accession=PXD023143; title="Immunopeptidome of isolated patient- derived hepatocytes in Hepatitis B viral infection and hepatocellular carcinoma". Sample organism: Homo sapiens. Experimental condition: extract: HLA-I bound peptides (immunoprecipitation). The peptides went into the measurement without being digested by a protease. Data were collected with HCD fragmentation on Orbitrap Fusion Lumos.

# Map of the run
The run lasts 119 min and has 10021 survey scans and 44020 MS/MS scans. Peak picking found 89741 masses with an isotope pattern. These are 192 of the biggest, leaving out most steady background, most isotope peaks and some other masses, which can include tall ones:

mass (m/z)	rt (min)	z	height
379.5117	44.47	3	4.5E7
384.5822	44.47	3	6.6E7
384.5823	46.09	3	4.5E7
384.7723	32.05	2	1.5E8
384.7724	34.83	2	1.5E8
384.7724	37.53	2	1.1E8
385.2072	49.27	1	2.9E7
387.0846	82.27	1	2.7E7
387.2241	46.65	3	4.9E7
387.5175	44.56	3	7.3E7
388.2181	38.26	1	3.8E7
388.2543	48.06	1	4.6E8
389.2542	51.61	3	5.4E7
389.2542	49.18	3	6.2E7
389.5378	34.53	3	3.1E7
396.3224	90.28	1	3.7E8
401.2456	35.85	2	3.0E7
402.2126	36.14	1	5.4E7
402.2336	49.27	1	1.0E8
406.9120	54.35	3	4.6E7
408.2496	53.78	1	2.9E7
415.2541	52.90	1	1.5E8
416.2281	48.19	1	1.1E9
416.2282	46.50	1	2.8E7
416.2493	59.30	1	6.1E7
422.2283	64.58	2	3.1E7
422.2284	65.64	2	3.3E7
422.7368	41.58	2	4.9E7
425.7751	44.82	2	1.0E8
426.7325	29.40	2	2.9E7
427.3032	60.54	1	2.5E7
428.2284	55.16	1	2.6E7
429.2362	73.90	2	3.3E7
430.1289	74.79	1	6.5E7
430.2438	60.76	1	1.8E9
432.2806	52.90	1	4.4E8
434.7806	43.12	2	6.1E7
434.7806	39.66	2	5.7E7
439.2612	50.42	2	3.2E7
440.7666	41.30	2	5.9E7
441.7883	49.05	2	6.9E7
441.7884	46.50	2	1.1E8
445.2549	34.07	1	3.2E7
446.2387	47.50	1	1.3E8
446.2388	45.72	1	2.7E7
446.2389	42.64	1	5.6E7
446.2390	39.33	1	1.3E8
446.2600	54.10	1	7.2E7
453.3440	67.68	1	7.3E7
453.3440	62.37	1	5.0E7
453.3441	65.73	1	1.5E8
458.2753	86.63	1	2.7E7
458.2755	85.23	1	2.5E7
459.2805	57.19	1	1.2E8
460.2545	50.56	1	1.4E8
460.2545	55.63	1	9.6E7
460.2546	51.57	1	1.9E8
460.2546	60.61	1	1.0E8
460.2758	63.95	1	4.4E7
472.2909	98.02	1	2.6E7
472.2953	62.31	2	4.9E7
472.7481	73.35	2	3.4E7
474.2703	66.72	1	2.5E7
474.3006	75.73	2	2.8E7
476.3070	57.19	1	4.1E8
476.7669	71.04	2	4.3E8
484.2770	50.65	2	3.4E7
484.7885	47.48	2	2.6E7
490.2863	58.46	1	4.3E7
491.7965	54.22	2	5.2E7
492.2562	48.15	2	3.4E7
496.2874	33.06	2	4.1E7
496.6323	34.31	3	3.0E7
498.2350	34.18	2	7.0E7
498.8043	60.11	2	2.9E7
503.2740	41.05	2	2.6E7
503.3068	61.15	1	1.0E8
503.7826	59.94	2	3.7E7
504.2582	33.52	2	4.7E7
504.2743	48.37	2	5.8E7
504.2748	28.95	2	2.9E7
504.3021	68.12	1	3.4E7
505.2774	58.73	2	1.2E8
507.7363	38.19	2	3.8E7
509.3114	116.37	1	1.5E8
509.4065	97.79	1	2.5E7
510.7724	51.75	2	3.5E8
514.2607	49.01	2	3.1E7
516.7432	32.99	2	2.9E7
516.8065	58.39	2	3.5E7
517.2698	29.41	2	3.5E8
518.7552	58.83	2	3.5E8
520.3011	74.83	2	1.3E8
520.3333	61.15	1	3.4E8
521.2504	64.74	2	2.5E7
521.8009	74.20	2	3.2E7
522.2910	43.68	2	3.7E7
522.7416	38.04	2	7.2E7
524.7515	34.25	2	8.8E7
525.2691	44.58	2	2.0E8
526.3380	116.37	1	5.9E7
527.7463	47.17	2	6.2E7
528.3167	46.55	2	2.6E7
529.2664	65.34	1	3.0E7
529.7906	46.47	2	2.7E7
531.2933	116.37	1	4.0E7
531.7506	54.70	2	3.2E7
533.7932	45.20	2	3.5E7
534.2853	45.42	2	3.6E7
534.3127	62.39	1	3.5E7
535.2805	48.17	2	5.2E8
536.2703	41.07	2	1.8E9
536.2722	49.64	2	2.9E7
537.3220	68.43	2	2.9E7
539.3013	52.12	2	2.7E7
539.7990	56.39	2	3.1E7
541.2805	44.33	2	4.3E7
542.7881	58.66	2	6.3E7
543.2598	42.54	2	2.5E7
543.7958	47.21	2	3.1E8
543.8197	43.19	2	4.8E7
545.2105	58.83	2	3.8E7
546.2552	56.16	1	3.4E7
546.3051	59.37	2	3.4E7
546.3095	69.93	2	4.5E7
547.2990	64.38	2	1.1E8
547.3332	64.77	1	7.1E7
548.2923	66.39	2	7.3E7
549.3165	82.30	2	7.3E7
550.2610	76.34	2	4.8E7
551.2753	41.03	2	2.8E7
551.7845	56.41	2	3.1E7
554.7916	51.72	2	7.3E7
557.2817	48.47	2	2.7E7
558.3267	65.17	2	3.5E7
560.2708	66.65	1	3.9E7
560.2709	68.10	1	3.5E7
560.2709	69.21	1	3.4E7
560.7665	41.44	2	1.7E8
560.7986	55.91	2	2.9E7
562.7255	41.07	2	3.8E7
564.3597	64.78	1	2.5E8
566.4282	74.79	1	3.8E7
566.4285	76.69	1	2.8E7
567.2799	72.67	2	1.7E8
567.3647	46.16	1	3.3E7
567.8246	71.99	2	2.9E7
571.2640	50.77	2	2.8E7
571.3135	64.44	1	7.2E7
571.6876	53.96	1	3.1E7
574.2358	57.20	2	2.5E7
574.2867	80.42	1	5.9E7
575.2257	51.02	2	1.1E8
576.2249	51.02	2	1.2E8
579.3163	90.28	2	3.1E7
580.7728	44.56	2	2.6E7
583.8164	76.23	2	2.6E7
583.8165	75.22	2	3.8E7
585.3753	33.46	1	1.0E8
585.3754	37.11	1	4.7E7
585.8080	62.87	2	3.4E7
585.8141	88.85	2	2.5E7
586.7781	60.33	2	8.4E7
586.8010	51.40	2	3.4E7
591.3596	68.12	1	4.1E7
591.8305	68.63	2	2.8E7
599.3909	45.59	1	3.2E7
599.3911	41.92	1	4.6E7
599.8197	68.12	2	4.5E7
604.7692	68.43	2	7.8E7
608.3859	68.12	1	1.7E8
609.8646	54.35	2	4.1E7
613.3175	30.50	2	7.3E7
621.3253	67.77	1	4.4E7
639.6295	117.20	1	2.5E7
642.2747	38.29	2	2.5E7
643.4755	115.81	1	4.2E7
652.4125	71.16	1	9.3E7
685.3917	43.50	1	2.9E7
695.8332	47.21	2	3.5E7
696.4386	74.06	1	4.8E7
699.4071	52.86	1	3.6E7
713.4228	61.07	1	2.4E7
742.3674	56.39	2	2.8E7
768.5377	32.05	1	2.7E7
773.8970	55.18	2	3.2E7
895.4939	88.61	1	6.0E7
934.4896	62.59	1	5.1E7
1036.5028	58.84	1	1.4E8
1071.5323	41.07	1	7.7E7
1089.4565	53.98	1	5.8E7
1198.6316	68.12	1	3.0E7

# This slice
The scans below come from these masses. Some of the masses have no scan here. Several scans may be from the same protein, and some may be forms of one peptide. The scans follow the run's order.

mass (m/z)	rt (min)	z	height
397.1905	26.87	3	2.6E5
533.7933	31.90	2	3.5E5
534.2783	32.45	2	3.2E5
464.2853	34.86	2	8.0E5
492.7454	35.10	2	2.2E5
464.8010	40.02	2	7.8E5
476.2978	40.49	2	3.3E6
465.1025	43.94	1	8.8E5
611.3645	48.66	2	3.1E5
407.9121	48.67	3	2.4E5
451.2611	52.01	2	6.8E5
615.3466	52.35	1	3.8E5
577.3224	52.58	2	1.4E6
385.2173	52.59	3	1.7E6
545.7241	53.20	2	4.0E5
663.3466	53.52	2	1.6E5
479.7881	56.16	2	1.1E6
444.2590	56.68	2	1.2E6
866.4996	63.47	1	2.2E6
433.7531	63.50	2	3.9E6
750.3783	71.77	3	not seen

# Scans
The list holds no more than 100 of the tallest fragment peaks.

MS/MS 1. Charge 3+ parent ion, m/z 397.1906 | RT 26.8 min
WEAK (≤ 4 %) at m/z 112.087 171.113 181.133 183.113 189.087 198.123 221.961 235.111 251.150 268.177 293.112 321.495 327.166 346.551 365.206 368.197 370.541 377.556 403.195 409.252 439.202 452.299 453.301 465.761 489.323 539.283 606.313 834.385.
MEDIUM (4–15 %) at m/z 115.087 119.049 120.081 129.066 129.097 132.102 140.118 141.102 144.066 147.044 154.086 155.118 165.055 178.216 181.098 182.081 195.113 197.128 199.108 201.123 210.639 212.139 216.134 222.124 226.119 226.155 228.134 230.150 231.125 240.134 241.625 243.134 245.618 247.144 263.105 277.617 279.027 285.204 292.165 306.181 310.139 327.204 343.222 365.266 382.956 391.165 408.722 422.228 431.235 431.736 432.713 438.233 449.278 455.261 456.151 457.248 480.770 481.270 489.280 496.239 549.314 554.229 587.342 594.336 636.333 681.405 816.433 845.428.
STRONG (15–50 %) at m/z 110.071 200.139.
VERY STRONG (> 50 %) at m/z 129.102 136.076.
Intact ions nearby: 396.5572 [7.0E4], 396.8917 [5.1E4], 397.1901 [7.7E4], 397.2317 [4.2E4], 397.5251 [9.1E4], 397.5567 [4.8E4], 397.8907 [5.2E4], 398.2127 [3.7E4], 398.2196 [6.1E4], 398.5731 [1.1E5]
Proposed peptide: YKM[Oxidation]DPTKQY
Estimated confidence: very high, 99%
Protein: Unconventional myosin-Id (MYO1D, O94832)
Annotation: 136.076 (immonium Y) | 182.081 (y1) | 277.617 (b4^2) | 292.165 (b2) | 636.333 (y5) | 554.229 (b4) | 496.239 (b8-NH3^2) | 438.233 (y3) | 310.139 (y2) | 293.112 (y2-NH3) | 539.283 (y4) | 439.202 (b3)

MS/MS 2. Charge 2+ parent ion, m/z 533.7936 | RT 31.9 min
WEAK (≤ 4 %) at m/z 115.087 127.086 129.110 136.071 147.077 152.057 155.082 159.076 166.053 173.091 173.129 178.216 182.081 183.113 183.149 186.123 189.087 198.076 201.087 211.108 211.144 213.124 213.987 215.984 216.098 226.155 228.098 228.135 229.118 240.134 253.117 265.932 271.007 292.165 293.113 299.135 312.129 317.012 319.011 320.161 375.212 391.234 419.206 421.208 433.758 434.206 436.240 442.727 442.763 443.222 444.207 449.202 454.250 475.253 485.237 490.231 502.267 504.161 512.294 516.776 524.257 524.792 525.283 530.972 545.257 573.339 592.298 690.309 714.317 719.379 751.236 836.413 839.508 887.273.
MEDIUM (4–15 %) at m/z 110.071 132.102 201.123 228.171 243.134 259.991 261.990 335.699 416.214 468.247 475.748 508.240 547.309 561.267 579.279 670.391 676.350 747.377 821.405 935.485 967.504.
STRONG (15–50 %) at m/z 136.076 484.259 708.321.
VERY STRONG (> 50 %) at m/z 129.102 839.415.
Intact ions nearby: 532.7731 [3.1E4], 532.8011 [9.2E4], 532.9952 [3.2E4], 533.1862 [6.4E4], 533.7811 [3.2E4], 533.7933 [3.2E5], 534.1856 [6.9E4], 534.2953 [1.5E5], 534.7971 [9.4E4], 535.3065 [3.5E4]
Proposed peptide: VKYEKSAEL
Estimated confidence: very high, 99%
Protein: Uncharacterized protein KIAA1671 (KIAA1671, Q9BY89)
Annotation: 839.415 (y7) | 484.259 (y8^2) | 136.076 (immonium Y) | 228.171 (b2) | 676.350 (y6) | 547.309 (y5) | 243.134 (y2-H2O) | 935.485 (b8) | 967.504 (y8) | 475.748 (y8-NH3^2) | 132.102 (y1) | 416.214 (internal-EKSA) | 468.247 (b8^2) | 821.405 (y7-H2O) | 508.240 (internal-YEKS) | 391.234 (b3) | 421.208 (internal-KYE) | 293.113 (internal-YE) | 524.792 (parent-H2O^2) | 525.283 (parent-NH3^2) | 201.087 (internal-AE) | 292.165 (internal-KY) | 475.253 (y8-H2O^2) | 211.144 (b2-NH3) | 502.267 (b4-H2O) | 173.091 (internal-AE-CO) | 159.076 (internal-SA)

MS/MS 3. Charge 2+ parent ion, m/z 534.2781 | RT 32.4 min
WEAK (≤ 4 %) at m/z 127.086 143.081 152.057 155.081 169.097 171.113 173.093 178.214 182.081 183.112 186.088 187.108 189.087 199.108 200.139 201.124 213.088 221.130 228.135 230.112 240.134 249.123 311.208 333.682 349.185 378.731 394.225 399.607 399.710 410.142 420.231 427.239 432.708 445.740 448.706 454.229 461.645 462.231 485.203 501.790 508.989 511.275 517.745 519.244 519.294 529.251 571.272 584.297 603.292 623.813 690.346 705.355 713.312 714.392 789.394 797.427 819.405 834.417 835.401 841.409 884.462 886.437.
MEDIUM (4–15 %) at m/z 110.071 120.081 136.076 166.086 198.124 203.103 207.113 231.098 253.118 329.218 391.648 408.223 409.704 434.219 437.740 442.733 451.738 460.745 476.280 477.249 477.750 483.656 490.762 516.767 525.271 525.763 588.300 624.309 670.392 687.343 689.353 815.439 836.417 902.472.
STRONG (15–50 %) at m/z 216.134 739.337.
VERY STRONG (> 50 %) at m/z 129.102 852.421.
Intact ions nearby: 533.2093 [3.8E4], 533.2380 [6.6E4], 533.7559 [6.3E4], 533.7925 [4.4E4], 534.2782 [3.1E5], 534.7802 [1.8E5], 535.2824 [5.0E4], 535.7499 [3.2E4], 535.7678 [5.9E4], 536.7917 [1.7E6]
Proposed peptide: SKLDRNTSF
Estimated confidence: very high, 99%
Protein: Ras GTPase-activating protein nGAP (RASAL2, Q9UJF2)
Annotation: 852.421 (y7) | 739.337 (y6) | 216.134 (b2) | 451.738 (b8^2) | 166.086 (y1) | 442.733 (b8-H2O^2) | 624.309 (y5) | 253.118 (y2) | 120.081 (immonium F) | 525.763 (parent-NH3^2) | 525.271 (parent-H2O^2) | 490.762 (y8^2) | 198.124 (b2-H2O) | 815.439 (b7) | 902.472 (b8) | 408.223 (b7^2) | 329.218 (b3) | 834.417 (y7-H2O) | 884.462 (b8-H2O) | 311.208 (b3-H2O) | 199.108 (b2-NH3) | 714.392 (b6) | 349.185 (b6-NH3^2) | 797.427 (b7-H2O) | 189.087 (internal-TS) | 835.401 (y7-NH3) | 399.710 (b7-NH3^2)

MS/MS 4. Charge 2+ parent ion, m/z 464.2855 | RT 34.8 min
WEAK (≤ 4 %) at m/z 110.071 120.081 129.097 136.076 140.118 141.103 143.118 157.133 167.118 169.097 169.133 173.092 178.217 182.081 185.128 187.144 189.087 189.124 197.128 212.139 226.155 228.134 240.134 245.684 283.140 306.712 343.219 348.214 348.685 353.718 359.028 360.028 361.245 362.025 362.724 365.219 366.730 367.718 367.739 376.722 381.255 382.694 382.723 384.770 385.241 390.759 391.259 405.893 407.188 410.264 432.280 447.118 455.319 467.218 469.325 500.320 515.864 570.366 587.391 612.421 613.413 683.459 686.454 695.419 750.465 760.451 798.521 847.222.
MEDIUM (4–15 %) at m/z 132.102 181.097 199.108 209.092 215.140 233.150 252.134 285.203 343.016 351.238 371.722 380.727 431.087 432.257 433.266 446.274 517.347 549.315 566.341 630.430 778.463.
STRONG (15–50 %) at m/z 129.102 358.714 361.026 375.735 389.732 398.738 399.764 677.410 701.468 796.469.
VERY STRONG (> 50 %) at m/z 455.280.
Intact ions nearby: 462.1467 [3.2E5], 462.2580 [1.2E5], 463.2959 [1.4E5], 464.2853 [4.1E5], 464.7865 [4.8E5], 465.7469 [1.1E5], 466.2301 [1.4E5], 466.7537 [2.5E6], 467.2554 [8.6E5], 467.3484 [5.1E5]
Proposed peptide: EPALRKTL
Estimated confidence: very high, 99%
Protein: Aldo-keto reductase family 1 member A1 (AKR1A1, P14550)
Annotation: 455.280 (parent-H2O^2) | 677.410 (b6-H2O) | 398.738 (b7^2) | 389.732 (b7-H2O^2) | 399.764 (y7^2) | 701.468 (y6) | 796.469 (b7) | 233.150 (y2) | 209.092 (b2-H2O) | 517.347 (y4) | 549.315 (b5-H2O) | 630.430 (y5) | 132.102 (y1) | 215.140 (y2-H2O) | 778.463 (b7-H2O) | 199.108 (a2) | 351.238 (y6^2) | 285.203 (internal-RK) | 469.325 (internal-ALRK) | 500.320 (y4-NH3) | 798.521 (y7) | 361.245 (y3) | 348.214 (b6^2) | 169.097 (internal-PA) | 141.103 (internal-PA-CO) | 683.459 (y6-H2O) | 157.133 (internal-AL-CO) | 390.759 (y7-H2O^2) | 612.421 (y5-H2O) | 185.128 (internal-AL) | 306.712 (y5-H2O^2) | 695.419 (b6)

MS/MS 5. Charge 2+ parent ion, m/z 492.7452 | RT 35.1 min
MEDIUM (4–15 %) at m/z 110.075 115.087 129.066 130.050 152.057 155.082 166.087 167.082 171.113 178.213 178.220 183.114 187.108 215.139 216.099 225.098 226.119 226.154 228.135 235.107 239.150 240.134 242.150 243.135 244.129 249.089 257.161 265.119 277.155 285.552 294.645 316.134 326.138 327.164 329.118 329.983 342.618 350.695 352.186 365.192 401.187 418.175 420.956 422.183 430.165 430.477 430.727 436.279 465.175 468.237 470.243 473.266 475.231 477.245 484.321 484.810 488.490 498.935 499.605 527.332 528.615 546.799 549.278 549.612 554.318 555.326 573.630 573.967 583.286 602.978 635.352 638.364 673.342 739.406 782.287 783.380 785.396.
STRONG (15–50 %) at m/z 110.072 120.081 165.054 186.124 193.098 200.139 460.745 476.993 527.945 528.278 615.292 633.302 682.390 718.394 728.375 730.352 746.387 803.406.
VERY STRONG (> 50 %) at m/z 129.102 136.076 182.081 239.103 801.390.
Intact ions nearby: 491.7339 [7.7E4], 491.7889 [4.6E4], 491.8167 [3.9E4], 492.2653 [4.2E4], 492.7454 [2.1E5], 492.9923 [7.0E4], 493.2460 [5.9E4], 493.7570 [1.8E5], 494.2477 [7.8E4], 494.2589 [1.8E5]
Proposed peptide: KQAM[Oxidation]GTIGY
Estimated confidence: very high, 99%
Protein: DNA-directed RNA polymerase III subunit RPC2 (POLR3B, Q9NW08)
Annotation: 182.081 (y1) | 239.103 (y2) | 136.076 (immonium Y) | 746.387 (b7) | 803.406 (b8) | 633.302 (b6) | 682.390 (b7-CH4SO) | 460.745 (parent-CH4SO^2) | 728.375 (b7-H2O) | 615.292 (b6-H2O) | 718.394 (a7) | 475.231 (b4) | 240.134 (b2-NH3) | 257.161 (b2) | 739.406 (b8-CH4SO) | 785.396 (b8-H2O) | 239.150 (b2-H2O) | 352.186 (y3)

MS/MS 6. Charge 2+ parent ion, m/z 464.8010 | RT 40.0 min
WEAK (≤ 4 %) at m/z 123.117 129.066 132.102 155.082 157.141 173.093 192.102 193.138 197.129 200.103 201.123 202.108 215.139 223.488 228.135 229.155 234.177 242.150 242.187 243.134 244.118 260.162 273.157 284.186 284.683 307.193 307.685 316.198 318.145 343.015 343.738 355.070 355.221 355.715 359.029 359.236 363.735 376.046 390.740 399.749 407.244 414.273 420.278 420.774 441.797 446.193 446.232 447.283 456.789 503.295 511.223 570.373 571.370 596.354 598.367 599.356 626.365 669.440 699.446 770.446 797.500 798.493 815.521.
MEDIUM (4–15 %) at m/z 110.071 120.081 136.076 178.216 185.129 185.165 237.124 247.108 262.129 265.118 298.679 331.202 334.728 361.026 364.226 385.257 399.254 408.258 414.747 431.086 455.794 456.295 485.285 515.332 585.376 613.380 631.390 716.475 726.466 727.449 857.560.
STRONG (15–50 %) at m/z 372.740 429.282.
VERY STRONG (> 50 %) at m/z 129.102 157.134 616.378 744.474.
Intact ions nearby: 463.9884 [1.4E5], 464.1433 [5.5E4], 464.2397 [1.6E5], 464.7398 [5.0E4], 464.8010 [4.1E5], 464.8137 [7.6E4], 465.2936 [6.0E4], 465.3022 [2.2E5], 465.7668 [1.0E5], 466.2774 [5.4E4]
Proposed peptide: ALKTRVQL
Estimated confidence: very high, 99%
Protein: Uncharacterized protein KIAA1671 (KIAA1671, Q9BY89)
Annotation: 744.474 (y6) | 616.378 (y5) | 157.134 (a2) | 372.740 (y6^2) | 429.282 (y7^2) | 364.226 (y6-NH3^2) | 185.129 (b2) | 727.449 (y6-NH3) | 399.254 (b7^2) | 515.332 (y4) | 726.466 (y6-H2O) | 455.794 (parent-H2O^2) | 485.285 (internal-TRVQ) | 857.560 (y7) | 132.102 (y1) | 420.278 (y7-H2O^2) | 598.367 (y5-H2O) | 242.150 (y2-H2O) | 363.735 (y6-H2O^2) | 242.187 (internal-LK) | 599.356 (y5-NH3) | 669.440 (b6) | 243.134 (y2-NH3) | 420.774 (y7-NH3^2) | 797.500 (b7) | 570.373 (b5) | 390.740 (b7-NH3^2) | 228.135 (internal-VQ) | 260.162 (y2) | 414.273 (b4)

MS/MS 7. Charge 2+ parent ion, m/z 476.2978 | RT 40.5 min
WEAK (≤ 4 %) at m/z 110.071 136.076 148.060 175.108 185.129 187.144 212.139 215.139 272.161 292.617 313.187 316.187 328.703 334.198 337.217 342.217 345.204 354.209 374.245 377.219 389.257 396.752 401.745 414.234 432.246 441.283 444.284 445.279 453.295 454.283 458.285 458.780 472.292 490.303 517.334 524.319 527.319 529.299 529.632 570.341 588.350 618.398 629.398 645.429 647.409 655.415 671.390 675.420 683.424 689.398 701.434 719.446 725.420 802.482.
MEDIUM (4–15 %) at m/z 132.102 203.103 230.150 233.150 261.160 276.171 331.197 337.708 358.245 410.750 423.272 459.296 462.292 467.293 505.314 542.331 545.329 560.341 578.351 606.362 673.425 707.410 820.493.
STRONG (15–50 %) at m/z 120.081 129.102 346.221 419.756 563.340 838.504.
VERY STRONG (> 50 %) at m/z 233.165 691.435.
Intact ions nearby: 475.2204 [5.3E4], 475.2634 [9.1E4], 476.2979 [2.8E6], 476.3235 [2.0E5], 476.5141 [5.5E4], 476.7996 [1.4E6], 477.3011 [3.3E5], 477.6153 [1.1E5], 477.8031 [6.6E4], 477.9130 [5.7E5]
Proposed peptide: LFKTKTTL
Estimated confidence: very high, 99%
Protein: Phospholipid phosphatase 3 (PLPP3, O14495)
Annotation: 691.435 (y6) | 233.165 (a2) | 419.756 (y7^2) | 563.340 (y5) | 838.504 (y7) | 120.081 (immonium F) | 346.221 (y6^2) | 459.296 (internal-KTKT) | 261.160 (b2) | 230.150 (internal-KT) | 462.292 (y4) | 673.425 (y6-H2O) | 410.750 (b7^2) | 233.150 (y2) | 276.171 (internal-FK) | 337.708 (y6-NH3^2) | 820.493 (b7) | 132.102 (y1) | 358.245 (internal-KTK) | 467.293 (parent-H2O^2) | 545.329 (y5-H2O) | 331.197 (internal-TKT) | 203.103 (internal-TT) | 505.314 (internal-FKTK) | 719.446 (b6) | 802.482 (b7-H2O) | 432.246 (internal-TKTT) | 490.303 (b4) | 212.139 (internal-KT-H2O) | 334.198 (y3) | 618.398 (b5) | 401.745 (b7-H2O^2) | 337.217 (y6-H2O^2) | 215.139 (y2-H2O) | 389.257 (b3) | 313.187 (internal-TKT-H2O) | 377.219 (internal-FKT) | 316.187 (y3-H2O) | 444.284 (y4-H2O) | 701.434 (b6-H2O) | 472.292 (b4-H2O) | 175.108 (internal-TT-CO)

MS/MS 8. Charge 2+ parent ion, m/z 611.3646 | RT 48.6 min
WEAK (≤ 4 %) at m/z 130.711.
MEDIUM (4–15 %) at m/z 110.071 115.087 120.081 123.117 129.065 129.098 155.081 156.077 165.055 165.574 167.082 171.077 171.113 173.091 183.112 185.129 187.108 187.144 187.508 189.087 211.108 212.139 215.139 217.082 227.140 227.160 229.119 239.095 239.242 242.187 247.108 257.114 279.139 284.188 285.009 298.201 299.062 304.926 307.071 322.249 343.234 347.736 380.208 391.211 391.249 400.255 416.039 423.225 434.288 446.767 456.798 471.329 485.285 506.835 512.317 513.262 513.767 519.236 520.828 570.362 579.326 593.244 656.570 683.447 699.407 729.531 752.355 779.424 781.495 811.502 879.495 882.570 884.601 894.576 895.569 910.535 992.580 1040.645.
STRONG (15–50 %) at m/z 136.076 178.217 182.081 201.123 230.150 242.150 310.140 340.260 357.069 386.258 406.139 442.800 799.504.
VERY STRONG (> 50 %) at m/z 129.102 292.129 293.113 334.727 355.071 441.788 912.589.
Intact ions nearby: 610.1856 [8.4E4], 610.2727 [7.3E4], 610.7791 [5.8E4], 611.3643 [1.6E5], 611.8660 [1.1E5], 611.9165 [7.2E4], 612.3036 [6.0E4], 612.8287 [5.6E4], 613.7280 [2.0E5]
Proposed peptide: TKLKNTLIQY
Estimated confidence: very high, 99%
Protein: StAR-related lipid transfer protein 4 (STARD4, Q96DR4)
Annotation: 912.589 (b8) | 292.129 (y2-H2O) | 293.113 (y2-NH3) | 799.504 (b7) | 310.140 (y2) | 136.076 (immonium Y) | 230.150 (b2) | 182.081 (y1) | 343.234 (b3) | 1040.645 (b9) | 894.576 (b8-H2O) | 781.495 (b7-H2O) | 400.255 (b7^2) | 879.495 (y7) | 520.828 (b9^2) | 895.569 (b8-NH3) | 992.580 (y8) | 471.329 (b4) | 456.798 (b8^2) | 512.317 (b9-NH3^2) | 423.225 (y3) | 212.139 (b2-H2O) | 391.249 (b7-H2O^2) | 284.188 (b5-H2O^2)

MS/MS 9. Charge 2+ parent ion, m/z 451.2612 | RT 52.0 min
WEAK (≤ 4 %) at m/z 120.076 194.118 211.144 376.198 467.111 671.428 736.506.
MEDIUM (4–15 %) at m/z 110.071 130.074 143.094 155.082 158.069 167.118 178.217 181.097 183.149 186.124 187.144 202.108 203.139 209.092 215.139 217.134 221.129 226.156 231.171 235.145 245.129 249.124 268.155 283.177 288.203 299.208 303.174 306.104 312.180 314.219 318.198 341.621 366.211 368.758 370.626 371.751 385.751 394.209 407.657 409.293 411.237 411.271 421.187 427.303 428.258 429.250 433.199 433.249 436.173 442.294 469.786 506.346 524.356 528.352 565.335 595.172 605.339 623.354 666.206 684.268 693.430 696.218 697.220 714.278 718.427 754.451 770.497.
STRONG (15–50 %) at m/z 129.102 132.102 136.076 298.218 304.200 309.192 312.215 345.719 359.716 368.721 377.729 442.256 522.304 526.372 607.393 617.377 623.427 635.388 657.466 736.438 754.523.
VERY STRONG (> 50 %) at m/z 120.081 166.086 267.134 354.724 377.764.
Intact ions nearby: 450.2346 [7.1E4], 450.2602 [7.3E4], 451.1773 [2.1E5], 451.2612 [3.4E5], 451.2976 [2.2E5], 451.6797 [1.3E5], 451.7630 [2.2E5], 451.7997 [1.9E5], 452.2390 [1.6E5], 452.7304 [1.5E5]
Proposed peptide: [Gln->pyro-Glu]-QPKGKITF
Estimated confidence: very high, 99%
Protein: 26S proteasome non-ATPase regulatory subunit 4 (PSMD4, P55036) (or a close relative)
Annotation: 120.081 (immonium F) | 267.134 (y2) | 166.086 (y1) | 635.388 (b6) | 522.304 (b5) | 368.721 (b7^2) | 309.192 (a3) | 617.377 (b6-H2O) | 359.716 (b7-H2O^2) | 442.256 (parent-H2O^2) | 736.438 (b7) | 607.393 (a6) | 249.124 (y2-H2O) | 181.097 (a2) | 524.356 (internal-PKGKI) | 427.303 (internal-KGKI) | 209.092 (b2) | 718.427 (b7-H2O) | 394.209 (b4) | 565.335 (y5) | 314.219 (internal-KGK) | 318.198 (b6^2) | 366.211 (a4) | 411.271 (internal-PKGK) | 299.208 (internal-GKI) | 693.430 (y6) | 283.177 (internal-PKG) | 376.198 (b4-H2O)

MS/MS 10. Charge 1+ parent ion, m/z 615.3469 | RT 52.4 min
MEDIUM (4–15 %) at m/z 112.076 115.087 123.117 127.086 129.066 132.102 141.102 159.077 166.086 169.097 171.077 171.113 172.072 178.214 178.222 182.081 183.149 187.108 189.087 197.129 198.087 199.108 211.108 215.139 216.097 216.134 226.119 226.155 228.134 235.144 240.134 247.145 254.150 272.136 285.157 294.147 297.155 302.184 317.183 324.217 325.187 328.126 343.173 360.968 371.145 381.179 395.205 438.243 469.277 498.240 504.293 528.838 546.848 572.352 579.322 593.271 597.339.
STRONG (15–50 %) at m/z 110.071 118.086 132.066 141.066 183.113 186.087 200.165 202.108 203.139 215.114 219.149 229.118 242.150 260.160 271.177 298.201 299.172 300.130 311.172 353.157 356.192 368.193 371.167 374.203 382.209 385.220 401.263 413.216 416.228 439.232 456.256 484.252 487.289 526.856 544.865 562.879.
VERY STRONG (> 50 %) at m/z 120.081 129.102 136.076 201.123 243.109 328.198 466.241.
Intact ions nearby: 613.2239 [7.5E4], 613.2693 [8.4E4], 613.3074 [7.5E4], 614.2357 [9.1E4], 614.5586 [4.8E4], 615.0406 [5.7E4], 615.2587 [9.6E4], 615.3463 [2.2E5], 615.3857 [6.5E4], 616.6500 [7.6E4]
Proposed peptide: GALGGGAL
Estimated confidence: high, 90%
Protein: Elastin (ELN, P15502)
Annotation: 466.241 (b7-H2O) | 328.198 (a5) | 456.256 (a7) | 385.220 (a6) | 484.252 (b7) | 356.192 (b5) | 374.203 (y5) | 487.289 (y6) | 242.150 (b3) | 203.139 (y2) | 299.172 (b4) | 413.216 (b6) | 271.177 (a4) | 260.160 (y3) | 132.102 (y1) | 597.339 (parent-H2O) | 395.205 (b6-H2O) | 129.066 (b2) | 317.183 (y4)

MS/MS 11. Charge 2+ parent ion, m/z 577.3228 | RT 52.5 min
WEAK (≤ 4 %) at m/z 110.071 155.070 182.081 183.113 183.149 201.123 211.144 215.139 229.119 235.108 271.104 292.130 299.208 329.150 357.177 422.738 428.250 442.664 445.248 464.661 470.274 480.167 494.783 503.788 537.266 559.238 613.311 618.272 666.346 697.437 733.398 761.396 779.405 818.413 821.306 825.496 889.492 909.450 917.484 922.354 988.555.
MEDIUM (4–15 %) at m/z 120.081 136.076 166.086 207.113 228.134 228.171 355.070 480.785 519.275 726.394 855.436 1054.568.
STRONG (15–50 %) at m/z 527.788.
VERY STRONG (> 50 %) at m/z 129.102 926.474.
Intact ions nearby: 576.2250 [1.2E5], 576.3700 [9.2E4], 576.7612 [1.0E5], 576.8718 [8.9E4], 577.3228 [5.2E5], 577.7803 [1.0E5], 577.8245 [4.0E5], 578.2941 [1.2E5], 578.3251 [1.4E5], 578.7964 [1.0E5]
Proposed peptide: VKAELRQYF
Estimated confidence: very high, 99%
Protein: Serine/threonine-protein phosphatase 2A 65 kDa regulatory subunit A alpha isoform (PPP2R1A, P30153)
Annotation: 926.474 (y7) | 527.788 (y8^2) | 855.436 (y6) | 726.394 (y5) | 228.171 (b2) | 1054.568 (y8) | 136.076 (immonium Y) | 120.081 (immonium F) | 166.086 (y1) | 519.275 (y8-NH3^2) | 613.311 (y4) | 494.783 (b8^2) | 299.208 (b3) | 292.130 (internal-QY) | 470.274 (internal-AELR) | 909.450 (y7-NH3) | 329.150 (y2) | 211.144 (b2-NH3) | 825.496 (b7) | 697.437 (b6) | 428.250 (b4) | 988.555 (b8)

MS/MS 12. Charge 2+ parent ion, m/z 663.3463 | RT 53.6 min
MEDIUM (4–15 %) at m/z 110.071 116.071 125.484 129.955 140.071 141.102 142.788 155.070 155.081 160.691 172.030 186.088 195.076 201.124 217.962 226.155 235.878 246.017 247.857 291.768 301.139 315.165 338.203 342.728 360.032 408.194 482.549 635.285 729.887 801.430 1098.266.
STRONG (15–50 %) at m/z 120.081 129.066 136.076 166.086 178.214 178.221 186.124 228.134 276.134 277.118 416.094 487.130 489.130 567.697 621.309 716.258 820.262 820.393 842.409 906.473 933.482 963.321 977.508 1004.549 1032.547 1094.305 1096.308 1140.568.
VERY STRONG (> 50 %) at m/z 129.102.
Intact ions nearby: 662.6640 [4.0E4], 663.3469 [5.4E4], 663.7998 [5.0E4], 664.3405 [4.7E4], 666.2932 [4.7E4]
Proposed peptide: GKYAERDIVQF
Estimated confidence: very high, 99%
Protein: Copine-8 (CPNE8, Q86YQ8)
Annotation: 1032.547 (b9) | 136.076 (immonium Y) | 1140.568 (y9) | 120.081 (immonium F) | 933.482 (b8) | 276.134 (y2-H2O) | 186.124 (b2) | 1004.549 (a9) | 277.118 (y2-NH3) | 820.393 (b7) | 977.508 (y8) | 906.473 (y7) | 166.086 (y1)

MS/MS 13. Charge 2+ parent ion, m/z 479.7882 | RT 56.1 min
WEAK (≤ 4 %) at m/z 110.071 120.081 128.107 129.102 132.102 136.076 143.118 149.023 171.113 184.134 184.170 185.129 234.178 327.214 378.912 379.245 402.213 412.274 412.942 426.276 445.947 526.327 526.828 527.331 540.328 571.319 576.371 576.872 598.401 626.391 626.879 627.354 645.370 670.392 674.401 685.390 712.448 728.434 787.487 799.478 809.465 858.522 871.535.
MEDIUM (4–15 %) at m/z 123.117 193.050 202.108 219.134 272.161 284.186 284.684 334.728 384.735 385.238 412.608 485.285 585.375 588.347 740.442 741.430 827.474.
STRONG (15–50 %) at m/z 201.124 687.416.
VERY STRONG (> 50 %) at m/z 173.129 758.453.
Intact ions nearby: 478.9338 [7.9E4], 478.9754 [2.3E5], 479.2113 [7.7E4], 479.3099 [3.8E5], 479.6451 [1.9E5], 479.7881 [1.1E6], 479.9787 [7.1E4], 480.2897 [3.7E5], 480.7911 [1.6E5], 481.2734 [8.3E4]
Proposed peptide: SLAVRVNSL
Estimated confidence: very high, 99%
Protein: SCY1-like protein 2 (SCYL2, Q6P3W7)
Annotation: 758.453 (y7) | 173.129 (a2) | 201.124 (b2) | 687.416 (y6) | 740.442 (b7) | 741.430 (y7-NH3) | 588.347 (y5) | 272.161 (b3) | 827.474 (b8) | 219.134 (y2) | 132.102 (y1) | 527.331 (b5) | 799.478 (a8) | 712.448 (a7) | 571.319 (y5-NH3) | 143.118 (internal-AV-CO) | 171.113 (internal-AV) | 871.535 (y8) | 809.465 (b8-H2O) | 670.392 (y6-NH3) | 327.214 (internal-AVR) | 185.129 (internal-LA)

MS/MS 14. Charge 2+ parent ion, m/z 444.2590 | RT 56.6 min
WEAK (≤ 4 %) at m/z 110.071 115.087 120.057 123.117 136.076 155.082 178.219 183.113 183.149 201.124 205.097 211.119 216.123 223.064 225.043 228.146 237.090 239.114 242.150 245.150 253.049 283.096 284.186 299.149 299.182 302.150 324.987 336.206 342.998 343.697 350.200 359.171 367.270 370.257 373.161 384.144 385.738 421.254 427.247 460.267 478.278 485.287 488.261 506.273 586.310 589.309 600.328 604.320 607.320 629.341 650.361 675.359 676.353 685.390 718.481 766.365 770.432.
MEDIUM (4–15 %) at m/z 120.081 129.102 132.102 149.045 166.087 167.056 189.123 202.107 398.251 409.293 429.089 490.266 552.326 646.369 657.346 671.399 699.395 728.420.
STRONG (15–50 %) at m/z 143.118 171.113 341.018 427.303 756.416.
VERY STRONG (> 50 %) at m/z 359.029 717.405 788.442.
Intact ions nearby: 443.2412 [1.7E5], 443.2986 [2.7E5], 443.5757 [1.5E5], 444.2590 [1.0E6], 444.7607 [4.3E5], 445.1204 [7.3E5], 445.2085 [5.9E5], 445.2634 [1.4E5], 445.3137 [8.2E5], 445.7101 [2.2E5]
Proposed peptide: VAARPGFGL
Estimated confidence: very high, 99%
Protein: Elastin (ELN, P15502)
Annotation: 788.442 (y8) | 717.405 (y7) | 143.118 (a2) | 171.113 (b2) | 756.416 (b8) | 699.395 (b7) | 120.081 (immonium F) | 671.399 (a7) | 132.102 (y1) | 490.266 (y5) | 189.123 (y2) | 398.251 (b4) | 646.369 (y6) | 552.326 (b6) | 728.420 (a8) | 299.182 (internal-AAR) | 478.278 (b5-NH3) | 228.146 (internal-AR) | 302.150 (internal-PGF) | 350.200 (b7^2) | 155.082 (internal-PG) | 359.171 (internal-PGFG) | 629.341 (y6-NH3) | 370.257 (a4) | 242.150 (b3) | 205.097 (internal-GF)

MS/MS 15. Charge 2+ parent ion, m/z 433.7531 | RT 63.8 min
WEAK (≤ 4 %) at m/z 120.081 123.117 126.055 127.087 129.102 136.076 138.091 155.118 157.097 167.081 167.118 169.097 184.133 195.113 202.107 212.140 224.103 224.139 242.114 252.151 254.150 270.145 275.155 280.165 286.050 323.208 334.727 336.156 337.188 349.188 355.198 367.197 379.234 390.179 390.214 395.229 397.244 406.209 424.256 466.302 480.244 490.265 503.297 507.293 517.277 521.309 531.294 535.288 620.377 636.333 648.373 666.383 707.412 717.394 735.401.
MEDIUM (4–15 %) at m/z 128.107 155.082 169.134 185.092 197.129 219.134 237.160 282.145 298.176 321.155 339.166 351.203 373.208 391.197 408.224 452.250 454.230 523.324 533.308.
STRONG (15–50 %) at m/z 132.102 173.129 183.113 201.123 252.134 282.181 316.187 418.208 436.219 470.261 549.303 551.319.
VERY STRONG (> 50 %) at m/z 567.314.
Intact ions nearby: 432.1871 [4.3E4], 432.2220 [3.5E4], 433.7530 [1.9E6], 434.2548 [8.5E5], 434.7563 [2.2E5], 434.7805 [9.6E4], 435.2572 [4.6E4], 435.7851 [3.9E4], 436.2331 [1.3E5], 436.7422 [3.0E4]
Proposed peptide: VTVPPGPSL
Estimated confidence: very high, 99%
Protein: 26S proteasome non-ATPase regulatory subunit 4 (PSMD4, P55036) (or a close relative)
Annotation: 567.314 (y6) | 252.134 (internal-PPG) | 183.113 (b2-H2O) | 470.261 (y5) | 201.123 (b2) | 436.219 (internal-PPGPS) | 173.129 (a2) | 549.303 (y6-H2O) | 282.181 (b3-H2O) | 551.319 (b6) | 316.187 (y3) | 132.102 (y1) | 452.250 (y5-H2O) | 219.134 (y2) | 373.208 (y4) | 351.203 (internal-VPPG) | 533.308 (b6-H2O) | 298.176 (y3-H2O) | 185.092 (internal-PS) | 197.129 (internal-VP) | 169.134 (internal-VP-CO) | 155.082 (internal-PG) | 339.166 (internal-PGPS) | 523.324 (a6) | 666.383 (y7) | 242.114 (internal-GPS) | 397.244 (b4) | 355.198 (y4-H2O) | 157.097 (internal-PS-CO) | 648.373 (b7) | 195.113 (internal-PP) | 127.087 (internal-PG-CO) | 620.377 (a7) | 707.412 (a8) | 735.401 (b8) | 167.118 (internal-PP-CO) | 349.188 (internal-PPGP) | 379.234 (b4-H2O) | 224.103 (internal-GPS-H2O) | 395.229 (internal-TVPP) | 717.394 (b8-H2O) | 167.081 (internal-PS-H2O)

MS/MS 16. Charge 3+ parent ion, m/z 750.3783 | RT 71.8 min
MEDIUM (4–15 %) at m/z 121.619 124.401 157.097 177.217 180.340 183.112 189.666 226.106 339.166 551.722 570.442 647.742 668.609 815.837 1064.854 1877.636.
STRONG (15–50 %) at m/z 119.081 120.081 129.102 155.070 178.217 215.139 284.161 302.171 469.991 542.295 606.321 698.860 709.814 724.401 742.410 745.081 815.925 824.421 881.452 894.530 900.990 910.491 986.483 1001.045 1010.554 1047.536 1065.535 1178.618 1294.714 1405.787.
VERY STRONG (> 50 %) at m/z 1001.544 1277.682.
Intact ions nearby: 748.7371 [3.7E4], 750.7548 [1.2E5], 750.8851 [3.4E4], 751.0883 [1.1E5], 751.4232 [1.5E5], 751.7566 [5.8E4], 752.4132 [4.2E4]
Proposed peptide: no peptide assigned

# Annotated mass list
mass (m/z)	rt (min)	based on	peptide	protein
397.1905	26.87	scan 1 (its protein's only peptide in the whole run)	YKM[Oxidation]DPTKQY	MYO1D (rests on one peptide)
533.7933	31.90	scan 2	VKYEKSAEL	KIAA1671
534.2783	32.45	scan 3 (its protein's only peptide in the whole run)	SKLDRNTSF	RASAL2 (rests on one peptide)
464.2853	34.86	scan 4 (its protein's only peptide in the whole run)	EPALRKTL	AKR1A1 (rests on one peptide)
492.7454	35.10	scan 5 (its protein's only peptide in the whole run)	KQAM[Oxidation]GTIGY	POLR3B (rests on one peptide)
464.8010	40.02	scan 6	ALKTRVQL	KIAA1671
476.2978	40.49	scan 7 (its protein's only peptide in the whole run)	LFKTKTTL	PLPP3 (rests on one peptide)
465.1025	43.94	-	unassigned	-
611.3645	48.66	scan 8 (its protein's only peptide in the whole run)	TKLKNTLIQY	STARD4 (rests on one peptide)
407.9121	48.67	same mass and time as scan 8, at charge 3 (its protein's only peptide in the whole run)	TKLKNTLIQY	STARD4 (rests on one peptide)
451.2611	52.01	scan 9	[Gln->pyro-Glu]-QPKGKITF	PSMD4 (or a close relative)
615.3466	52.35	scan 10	GALGGGAL	ELN
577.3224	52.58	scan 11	VKAELRQYF	PPP2R1A
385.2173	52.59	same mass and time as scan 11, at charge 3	VKAELRQYF	PPP2R1A
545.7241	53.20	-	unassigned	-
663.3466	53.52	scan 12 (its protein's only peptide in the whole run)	GKYAERDIVQF	CPNE8 (rests on one peptide)
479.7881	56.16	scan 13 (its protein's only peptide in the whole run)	SLAVRVNSL	SCYL2 (rests on one peptide)
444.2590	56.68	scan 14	VAARPGFGL	ELN
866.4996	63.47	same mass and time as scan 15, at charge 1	VTVPPGPSL	PSMD4 (or a close relative)
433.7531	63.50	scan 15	VTVPPGPSL	PSMD4 (or a close relative)
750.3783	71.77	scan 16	unassigned	-

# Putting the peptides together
- Scans 2 and 6: 2 peptides of Uncharacterized protein KIAA1671 (KIAA1671, Q9BY89). These scans cover residues 524-532 and 1642-1649 of its 1806 residues.
- Scans 9 and 15: 2 peptides of 26S proteasome non-ATPase regulatory subunit 4 (PSMD4, P55036). These scans cover residues 79-86 and 171-179 of its 377 residues. Each could also come from a close relative.
- Scans 10 and 14: 2 peptides of Elastin (ELN, P15502). These scans cover residues 49-56 and 759-767 of its 786 residues.